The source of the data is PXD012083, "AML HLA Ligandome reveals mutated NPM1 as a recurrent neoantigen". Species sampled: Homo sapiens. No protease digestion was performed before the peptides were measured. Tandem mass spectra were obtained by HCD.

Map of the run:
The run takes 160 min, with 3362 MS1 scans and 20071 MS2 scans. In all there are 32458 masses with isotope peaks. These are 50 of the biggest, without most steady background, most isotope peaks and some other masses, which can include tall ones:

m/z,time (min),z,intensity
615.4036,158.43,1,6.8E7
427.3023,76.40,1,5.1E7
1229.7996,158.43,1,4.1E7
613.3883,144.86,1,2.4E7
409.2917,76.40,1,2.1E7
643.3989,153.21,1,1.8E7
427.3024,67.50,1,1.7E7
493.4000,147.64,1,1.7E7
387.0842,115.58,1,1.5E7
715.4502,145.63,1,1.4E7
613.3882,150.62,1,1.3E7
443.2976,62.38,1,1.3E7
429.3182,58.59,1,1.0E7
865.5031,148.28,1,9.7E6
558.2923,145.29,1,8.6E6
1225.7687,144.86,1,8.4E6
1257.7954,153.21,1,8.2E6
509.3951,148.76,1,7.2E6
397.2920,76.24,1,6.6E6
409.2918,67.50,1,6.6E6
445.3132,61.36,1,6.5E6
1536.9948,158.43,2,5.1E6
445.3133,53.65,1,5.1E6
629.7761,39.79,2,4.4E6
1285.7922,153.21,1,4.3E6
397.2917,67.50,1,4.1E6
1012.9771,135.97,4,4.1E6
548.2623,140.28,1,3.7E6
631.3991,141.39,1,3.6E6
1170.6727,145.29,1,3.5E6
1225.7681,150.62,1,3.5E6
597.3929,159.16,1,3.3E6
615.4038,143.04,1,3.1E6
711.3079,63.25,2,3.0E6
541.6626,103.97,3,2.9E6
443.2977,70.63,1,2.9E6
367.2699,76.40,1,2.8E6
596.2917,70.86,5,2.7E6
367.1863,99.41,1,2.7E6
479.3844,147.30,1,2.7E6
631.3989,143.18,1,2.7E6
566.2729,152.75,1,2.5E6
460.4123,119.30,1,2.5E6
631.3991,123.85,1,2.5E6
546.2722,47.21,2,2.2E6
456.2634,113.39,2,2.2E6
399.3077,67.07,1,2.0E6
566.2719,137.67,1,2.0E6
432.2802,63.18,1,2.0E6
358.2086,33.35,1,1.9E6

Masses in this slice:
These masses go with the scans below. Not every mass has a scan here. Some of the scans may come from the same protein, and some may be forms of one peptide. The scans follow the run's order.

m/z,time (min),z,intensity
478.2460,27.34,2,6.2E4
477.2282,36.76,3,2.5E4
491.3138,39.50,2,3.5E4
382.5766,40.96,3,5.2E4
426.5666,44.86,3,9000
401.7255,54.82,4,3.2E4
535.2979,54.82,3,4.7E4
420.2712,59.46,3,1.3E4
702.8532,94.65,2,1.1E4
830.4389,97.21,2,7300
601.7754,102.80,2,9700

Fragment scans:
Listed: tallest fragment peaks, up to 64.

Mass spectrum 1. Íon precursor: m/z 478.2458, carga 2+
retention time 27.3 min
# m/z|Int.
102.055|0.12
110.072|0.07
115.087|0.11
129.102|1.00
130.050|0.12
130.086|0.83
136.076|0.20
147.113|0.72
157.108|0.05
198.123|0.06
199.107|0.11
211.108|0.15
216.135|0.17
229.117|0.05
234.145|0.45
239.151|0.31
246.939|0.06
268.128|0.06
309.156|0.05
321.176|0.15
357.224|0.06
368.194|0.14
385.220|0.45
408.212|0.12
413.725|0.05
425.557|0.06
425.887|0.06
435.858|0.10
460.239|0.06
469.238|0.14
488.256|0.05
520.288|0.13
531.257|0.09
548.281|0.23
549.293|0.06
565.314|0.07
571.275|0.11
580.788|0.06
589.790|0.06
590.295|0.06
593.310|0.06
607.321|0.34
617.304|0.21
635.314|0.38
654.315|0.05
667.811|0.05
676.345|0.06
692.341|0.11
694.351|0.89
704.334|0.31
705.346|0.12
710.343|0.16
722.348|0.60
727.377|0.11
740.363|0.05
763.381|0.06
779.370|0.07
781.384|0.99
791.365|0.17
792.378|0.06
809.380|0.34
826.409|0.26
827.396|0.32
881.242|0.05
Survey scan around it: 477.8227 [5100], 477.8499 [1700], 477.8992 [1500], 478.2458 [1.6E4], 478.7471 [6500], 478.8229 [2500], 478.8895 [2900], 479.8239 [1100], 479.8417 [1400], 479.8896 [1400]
Rank 1: [+42.0106]-SVRYSSSK
Posterior probability: 99%
Source protein: Keratin, type I cytoskeletal 10 (KRT10, P13645) (or a close relative), a common contaminant
Fragment assignments: 147.113 = y1, 234.145 = y2, 321.176 = y3, 408.212 = y4, 571.275 = y5, 727.377 = y6, 413.725 = y7++, 130.050 = b1, 229.117 = b2, 385.220 = b3, 548.281 = b4, 635.314 = b5, 722.348 = b6, 809.380 = b7, 129.102 = y1-H2O, 130.086 = y1-NH3, 216.135 = y2-H2O, 710.343 = y6-NH3, 211.108 = b2-H2O, 368.194 = b3-NH3, 531.257 = b4-NH3, 617.304 = b5-H2O, 309.156 = b5-H2O++, 704.334 = b6-H2O, 791.365 = b7-H2O, 102.055 = a1, 357.224 = a3, 520.288 = a4, 607.321 = a5, 694.351 = a6, 781.384 = a7, 469.238 = parent-H2O++, 136.076 = imm(Y)

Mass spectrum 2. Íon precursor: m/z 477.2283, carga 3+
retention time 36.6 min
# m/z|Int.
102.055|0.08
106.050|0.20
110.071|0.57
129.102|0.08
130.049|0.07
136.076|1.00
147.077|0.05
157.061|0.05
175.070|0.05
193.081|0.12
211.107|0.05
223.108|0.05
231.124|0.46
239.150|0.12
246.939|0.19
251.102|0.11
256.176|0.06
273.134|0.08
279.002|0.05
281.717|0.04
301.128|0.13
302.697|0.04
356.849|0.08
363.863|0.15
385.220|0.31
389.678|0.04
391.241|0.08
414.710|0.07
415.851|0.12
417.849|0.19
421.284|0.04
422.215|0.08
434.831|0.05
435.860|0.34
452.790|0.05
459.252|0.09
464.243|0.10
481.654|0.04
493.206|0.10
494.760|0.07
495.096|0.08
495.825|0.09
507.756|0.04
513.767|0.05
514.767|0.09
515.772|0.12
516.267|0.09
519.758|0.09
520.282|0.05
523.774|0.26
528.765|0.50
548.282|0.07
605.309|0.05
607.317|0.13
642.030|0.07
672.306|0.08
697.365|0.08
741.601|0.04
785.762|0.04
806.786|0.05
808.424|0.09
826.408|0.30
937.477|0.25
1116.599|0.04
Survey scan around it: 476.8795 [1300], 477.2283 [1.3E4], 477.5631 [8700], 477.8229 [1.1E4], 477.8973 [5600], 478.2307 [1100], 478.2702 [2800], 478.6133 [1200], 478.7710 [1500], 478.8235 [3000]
Relative to scan 1, this peptide measures about 474.19 Da heavier. The peaks in common include that scan's b1, b3 and b4.
Rank 1: [+42.0106]-SVRYSSSKHYSS
Posterior probability: 99%
Source protein: Keratin, type I cytoskeletal 10 (KRT10, P13645) (or a close relative), a common contaminant
Fragment assignments: 106.050 = y1, 193.081 = y2, 493.206 = y4, 130.049 = b1, 385.220 = b3, 548.282 = b4, 937.477 = b8, 175.070 = y2-H2O, 389.678 = y7-NH3++, 211.107 = b2-H2O, 528.765 = b9-H2O++, 102.055 = a1, 223.108 = int(YS-CO), 251.102 = int(YS), 256.176 = int(VR), 273.134 = int(HY-CO), 301.128 = int(HY), 110.071 = imm(H), 136.076 = imm(Y)

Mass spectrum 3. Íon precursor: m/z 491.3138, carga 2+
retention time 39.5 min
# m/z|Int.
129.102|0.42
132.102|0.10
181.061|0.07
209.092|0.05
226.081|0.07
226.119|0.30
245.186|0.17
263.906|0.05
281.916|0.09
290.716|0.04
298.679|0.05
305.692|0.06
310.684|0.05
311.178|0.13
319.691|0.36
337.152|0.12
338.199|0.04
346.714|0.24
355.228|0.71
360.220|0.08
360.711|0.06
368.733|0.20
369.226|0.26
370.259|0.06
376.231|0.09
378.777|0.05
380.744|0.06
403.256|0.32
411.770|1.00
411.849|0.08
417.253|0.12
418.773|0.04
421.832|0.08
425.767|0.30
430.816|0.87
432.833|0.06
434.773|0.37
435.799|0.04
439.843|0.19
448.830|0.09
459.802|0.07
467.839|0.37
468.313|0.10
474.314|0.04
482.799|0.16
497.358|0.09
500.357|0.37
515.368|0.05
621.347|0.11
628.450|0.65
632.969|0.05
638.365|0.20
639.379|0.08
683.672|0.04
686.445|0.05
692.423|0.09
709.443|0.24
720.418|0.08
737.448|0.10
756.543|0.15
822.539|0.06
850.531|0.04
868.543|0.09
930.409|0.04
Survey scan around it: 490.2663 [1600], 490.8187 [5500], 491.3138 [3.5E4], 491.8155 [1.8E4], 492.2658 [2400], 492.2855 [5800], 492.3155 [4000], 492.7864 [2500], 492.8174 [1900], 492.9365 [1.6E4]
Rank 1: [-17.0265]-QNKKRVLL
Posterior probability: 99%
Source protein: Small ribosomal subunit protein uS17 (RPS11, P62280)
Fragment assignments: 132.102 = y1, 245.186 = y2, 500.357 = y4, 628.450 = y5, 756.543 = y6, 378.777 = y6++, 435.799 = y7++, 226.081 = b2, 319.691 = b5++, 737.448 = b6, 369.226 = b6++, 850.531 = b7, 425.767 = b7++, 370.259 = y6-NH3++, 337.152 = b3-NH3, 621.347 = b5-NH3, 310.684 = b5-H2O++, 311.178 = b5-NH3++, 720.418 = b6-NH3, 360.220 = b6-H2O++, 360.711 = b6-NH3++, 417.253 = b7-NH3++, 482.799 = parent-NH3++, 497.358 = int(KRVL)

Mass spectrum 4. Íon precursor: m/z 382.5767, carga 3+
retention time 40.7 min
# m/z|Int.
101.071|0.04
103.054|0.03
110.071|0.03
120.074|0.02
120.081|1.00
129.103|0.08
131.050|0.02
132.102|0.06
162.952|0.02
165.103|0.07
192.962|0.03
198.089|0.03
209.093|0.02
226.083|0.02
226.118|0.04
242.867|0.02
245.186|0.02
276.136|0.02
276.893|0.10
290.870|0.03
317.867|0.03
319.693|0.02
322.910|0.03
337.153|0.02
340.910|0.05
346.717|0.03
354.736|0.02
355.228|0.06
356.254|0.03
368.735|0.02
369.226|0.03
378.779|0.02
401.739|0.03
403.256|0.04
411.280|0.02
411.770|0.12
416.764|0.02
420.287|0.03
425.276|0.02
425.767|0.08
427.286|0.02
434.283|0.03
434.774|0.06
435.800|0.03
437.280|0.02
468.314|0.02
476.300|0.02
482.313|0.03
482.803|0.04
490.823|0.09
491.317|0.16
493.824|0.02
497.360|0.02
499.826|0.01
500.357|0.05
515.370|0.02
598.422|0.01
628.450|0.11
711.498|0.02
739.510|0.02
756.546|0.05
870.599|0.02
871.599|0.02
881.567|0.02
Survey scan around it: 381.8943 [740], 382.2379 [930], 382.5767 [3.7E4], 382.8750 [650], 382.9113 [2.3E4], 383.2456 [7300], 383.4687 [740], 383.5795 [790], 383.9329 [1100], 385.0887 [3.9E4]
Compared with scan 3, the neutral mass is about 164.10 Da heavier. The peaks in common include that scan's y1, y2, y4, y5, y6, y6++ and y7++. Moved by the same mass, divided by the ion's charge: that scan's b5++ to 401.739 (b6++ here).
Rank 1: FQNKKRVLL
Posterior probability: 99%
Source protein: Small ribosomal subunit protein uS17 (RPS11, P62280)
Fragment assignments: 132.102 = y1, 245.186 = y2, 500.357 = y4, 628.450 = y5, 756.546 = y6, 378.779 = y6++, 870.599 = y7, 435.800 = y7++, 290.870 = y7+++, 499.826 = y8++, 276.136 = b2, 401.739 = b6++, 739.510 = y6-NH3, 427.286 = y7-NH3++, 491.317 = y8-NH3++, 497.360 = int(KRVL), 101.071 = imm(Q), 120.081 = imm(F), 871.599 = y7 isotope

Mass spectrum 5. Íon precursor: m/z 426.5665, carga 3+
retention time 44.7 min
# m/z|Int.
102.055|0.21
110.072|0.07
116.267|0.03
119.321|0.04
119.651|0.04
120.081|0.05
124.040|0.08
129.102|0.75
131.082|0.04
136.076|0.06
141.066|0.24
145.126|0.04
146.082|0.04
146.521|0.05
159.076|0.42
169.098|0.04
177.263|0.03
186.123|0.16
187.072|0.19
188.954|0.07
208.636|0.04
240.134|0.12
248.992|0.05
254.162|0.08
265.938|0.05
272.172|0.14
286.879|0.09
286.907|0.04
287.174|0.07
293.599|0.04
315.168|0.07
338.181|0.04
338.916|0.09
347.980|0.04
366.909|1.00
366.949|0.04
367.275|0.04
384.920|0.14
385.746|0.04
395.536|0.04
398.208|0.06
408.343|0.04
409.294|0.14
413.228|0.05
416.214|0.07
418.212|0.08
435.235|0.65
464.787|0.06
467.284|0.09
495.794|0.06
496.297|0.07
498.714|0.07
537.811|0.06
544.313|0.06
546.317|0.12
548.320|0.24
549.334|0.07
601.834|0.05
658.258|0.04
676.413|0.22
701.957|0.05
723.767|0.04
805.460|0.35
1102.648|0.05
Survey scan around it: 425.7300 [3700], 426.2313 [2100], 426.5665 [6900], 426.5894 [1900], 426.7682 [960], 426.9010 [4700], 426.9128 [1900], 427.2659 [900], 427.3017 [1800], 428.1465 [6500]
Rank 1: GETGKEKLPRY
Posterior probability: 99%
Source protein: Small ribosomal subunit protein uS17 (RPS11, P62280)
Fragment assignments: 338.181 = y2, 435.235 = y3, 548.320 = y4, 676.413 = y5, 805.460 = y6, 467.284 = y7++, 495.794 = y8++, 546.317 = y9++, 187.072 = b2, 418.212 = y3-NH3, 537.811 = y9-NH3++, 601.834 = y10-H2O++, 413.228 = b8-H2O++, 159.076 = a2, 287.174 = int(TGK), 315.168 = int(GKE), 416.214 = int(ETGK), 102.055 = imm(E), 136.076 = imm(Y), 496.297 = y8++ isotope

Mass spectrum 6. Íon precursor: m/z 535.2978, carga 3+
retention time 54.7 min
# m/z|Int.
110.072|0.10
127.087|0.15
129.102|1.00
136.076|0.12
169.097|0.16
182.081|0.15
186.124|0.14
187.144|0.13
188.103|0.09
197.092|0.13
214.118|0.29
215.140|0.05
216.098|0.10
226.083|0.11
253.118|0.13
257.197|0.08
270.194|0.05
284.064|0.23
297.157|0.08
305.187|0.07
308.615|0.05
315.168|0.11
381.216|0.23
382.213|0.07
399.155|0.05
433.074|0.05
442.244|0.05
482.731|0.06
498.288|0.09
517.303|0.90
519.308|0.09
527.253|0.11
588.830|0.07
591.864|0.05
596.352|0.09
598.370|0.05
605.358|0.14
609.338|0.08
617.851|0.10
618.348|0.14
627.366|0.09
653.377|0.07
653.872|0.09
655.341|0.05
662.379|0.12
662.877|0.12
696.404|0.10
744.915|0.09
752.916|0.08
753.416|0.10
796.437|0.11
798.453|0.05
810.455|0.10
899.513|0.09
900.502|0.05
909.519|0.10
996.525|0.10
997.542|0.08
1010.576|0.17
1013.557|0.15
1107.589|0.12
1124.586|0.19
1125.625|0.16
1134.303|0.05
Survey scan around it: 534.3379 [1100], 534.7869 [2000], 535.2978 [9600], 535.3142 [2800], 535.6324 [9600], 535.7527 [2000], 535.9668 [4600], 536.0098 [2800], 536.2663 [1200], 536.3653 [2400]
Rank 1: VNTLIRPDGEKKAY
Posterior probability: 99%
Source protein: Large ribosomal subunit protein uL23 (RPL23A, P62750)
Fragment assignments: 182.081 = y1, 253.118 = y2, 381.216 = y3, 588.830 = y10++, 752.916 = y13++, 214.118 = b2, 315.168 = b3, 909.519 = b8, 197.092 = b2-NH3, 297.157 = b3-H2O, 186.124 = a2, 136.076 = imm(Y), 753.416 = y13++ isotope

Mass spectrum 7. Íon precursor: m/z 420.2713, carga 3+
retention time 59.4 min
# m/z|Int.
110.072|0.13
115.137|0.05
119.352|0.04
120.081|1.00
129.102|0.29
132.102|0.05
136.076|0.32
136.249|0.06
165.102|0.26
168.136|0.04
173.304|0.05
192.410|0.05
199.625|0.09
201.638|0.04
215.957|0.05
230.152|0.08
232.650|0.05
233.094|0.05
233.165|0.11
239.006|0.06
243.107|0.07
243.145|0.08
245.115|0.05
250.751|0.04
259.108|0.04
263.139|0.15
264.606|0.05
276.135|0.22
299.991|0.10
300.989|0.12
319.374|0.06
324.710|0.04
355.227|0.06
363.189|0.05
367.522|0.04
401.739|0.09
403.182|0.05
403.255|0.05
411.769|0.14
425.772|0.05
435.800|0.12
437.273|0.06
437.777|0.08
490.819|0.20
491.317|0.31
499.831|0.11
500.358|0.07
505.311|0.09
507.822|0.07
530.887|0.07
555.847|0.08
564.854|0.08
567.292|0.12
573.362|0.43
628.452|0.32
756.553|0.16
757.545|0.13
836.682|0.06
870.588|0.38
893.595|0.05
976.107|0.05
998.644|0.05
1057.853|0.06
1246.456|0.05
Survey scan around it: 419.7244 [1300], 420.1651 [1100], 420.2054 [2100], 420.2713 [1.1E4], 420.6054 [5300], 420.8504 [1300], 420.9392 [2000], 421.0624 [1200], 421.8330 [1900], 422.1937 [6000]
Compared with scan 4, the neutral mass is about 113.08 Da heavier. Shared peaks include that scan's y1, y4, y5, y6, y7, y7++ and y8++.
Rank 1: IFQNKKRVLL
Posterior probability: 99%
Source protein: Small ribosomal subunit protein uS17 (RPS11, P62280)
Fragment assignments: 132.102 = y1, 500.358 = y4, 628.452 = y5, 756.553 = y6, 870.588 = y7, 435.800 = y7++, 998.644 = y8, 499.831 = y8++, 573.362 = y9++, 507.822 = b8++, 491.317 = y8-NH3++, 564.854 = y9-NH3++, 243.145 = b2-H2O, 555.847 = b9-NH3++, 233.165 = a2, 243.107 = int(QN), 276.135 = int(FQ), 120.081 = imm(F)

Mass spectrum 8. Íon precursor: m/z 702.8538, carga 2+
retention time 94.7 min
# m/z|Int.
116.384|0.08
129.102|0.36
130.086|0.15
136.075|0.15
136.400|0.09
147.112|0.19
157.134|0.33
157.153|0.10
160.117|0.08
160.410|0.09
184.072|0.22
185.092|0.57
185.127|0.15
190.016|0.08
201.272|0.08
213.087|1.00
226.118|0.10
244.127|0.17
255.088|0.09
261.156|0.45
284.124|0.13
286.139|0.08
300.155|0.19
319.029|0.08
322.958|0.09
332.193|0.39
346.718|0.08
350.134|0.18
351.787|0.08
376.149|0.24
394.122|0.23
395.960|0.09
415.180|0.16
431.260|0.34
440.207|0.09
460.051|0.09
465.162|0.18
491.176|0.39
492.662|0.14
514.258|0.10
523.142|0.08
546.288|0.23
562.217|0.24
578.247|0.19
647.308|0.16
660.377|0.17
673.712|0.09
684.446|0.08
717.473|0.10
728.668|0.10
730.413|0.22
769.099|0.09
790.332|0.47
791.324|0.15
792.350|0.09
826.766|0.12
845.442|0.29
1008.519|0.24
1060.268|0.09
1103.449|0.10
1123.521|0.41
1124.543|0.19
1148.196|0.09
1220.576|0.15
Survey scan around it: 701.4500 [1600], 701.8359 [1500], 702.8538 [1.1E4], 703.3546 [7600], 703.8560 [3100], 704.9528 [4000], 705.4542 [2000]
Rank 1: LAPDYDALDVANK
Posterior probability: 99%
Source protein: Large ribosomal subunit protein uL23 (RPL23A, P62750)
Fragment assignments: 147.112 = y1, 261.156 = y2, 332.193 = y3, 431.260 = y4, 546.288 = y5, 730.413 = y7, 845.442 = y8, 1008.519 = y9, 1123.521 = y10, 1220.576 = y11, 185.127 = b2, 129.102 = y1-H2O, 130.086 = y1-NH3, 244.127 = y2-NH3, 157.134 = a2, 284.124 = int(APD), 286.139 = int(DVA), 300.155 = int(DAL), 350.134 = int(YDA), 376.149 = int(PDY), 394.122 = int(DYD), 415.180 = int(DALD), 465.162 = int(DYDA), 491.176 = int(PDYD), 562.217 = int(PDYDA), 136.075 = imm(Y)

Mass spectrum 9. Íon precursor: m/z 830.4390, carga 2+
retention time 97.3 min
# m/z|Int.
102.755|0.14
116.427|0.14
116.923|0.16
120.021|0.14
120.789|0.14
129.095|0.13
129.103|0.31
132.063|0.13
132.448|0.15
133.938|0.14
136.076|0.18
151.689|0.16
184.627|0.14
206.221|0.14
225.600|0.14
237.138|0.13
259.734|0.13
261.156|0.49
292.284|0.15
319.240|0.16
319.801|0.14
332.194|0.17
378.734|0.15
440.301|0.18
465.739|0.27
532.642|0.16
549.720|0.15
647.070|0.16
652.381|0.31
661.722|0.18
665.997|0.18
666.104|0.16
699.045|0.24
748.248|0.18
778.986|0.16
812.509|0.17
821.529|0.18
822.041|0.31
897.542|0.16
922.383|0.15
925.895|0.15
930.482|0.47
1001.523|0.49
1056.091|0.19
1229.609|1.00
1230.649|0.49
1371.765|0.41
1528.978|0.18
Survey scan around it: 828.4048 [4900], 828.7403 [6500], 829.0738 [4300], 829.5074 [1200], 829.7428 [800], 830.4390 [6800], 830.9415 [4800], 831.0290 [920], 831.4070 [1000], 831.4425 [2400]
Relative to scan 8, the neutral mass is about 255.17 Da heavier. The peaks in common include that scan's y2 and y3. Shifted by that mass: that scan's b2 to 440.301 (b4 here).
Rank 1: VRLAPDYDALDVANK
Posterior probability: 99%
Source protein: Large ribosomal subunit protein uL23 (RPL23A, P62750)
Fragment assignments: 261.156 = y2, 332.194 = y3, 440.301 = b4, 652.381 = b6, 930.482 = b8, 465.739 = b8++, 1001.523 = b9, 1229.609 = b11, 129.103 = y1-H2O, 136.076 = imm(Y)

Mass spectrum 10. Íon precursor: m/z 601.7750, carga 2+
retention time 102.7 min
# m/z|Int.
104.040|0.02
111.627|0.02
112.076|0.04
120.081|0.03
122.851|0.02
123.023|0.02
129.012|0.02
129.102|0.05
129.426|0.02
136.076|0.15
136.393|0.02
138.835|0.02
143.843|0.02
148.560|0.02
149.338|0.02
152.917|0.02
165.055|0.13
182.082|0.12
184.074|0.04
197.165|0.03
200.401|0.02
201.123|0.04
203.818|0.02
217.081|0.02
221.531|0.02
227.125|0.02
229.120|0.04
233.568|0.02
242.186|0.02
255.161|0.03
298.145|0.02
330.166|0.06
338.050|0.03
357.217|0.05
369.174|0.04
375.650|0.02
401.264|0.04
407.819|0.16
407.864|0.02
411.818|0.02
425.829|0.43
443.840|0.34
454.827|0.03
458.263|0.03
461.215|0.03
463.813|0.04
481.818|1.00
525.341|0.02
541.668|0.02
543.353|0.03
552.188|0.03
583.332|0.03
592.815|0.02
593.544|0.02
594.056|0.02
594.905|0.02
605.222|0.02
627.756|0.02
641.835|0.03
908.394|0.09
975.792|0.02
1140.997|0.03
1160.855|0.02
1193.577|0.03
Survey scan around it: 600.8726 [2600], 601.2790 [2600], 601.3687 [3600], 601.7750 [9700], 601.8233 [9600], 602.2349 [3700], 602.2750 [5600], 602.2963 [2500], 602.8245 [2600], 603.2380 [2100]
Rank 1: no peptide assigned

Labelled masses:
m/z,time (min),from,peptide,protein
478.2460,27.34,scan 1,[+42.0106]-SVRYSSSK,"KRT10 (or a close relative), a contaminant"
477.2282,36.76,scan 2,[+42.0106]-SVRYSSSKHYSS,"KRT10 (or a close relative), a contaminant"
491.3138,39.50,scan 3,[-17.0265]-QNKKRVLL,RPS11
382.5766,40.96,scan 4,FQNKKRVLL,RPS11
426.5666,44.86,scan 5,GETGKEKLPRY,RPS11
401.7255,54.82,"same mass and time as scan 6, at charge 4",VNTLIRPDGEKKAY,RPL23A
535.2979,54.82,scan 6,VNTLIRPDGEKKAY,RPL23A
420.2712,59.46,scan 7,IFQNKKRVLL,RPS11
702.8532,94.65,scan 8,LAPDYDALDVANK,RPL23A
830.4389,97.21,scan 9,VRLAPDYDALDVANK,RPL23A
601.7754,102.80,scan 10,unassigned,-

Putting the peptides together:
- Scans 1 and 2: 2 peptides of Keratin, type I cytoskeletal 10 (KRT10, P13645), a common contaminant. These scans cover residues 2-13 of its 584 residues.
- Scans 3, 4, 5 and 7: 4 peptides of Small ribosomal subunit protein uS17 (RPS11, P62280). These scans cover residues 16-36 of its 158 residues.
- Scans 6, 8 and 9: 3 peptides of Large ribosomal subunit protein uL23 (RPL23A, P62750). These scans cover residues 124-152 of its 156 residues.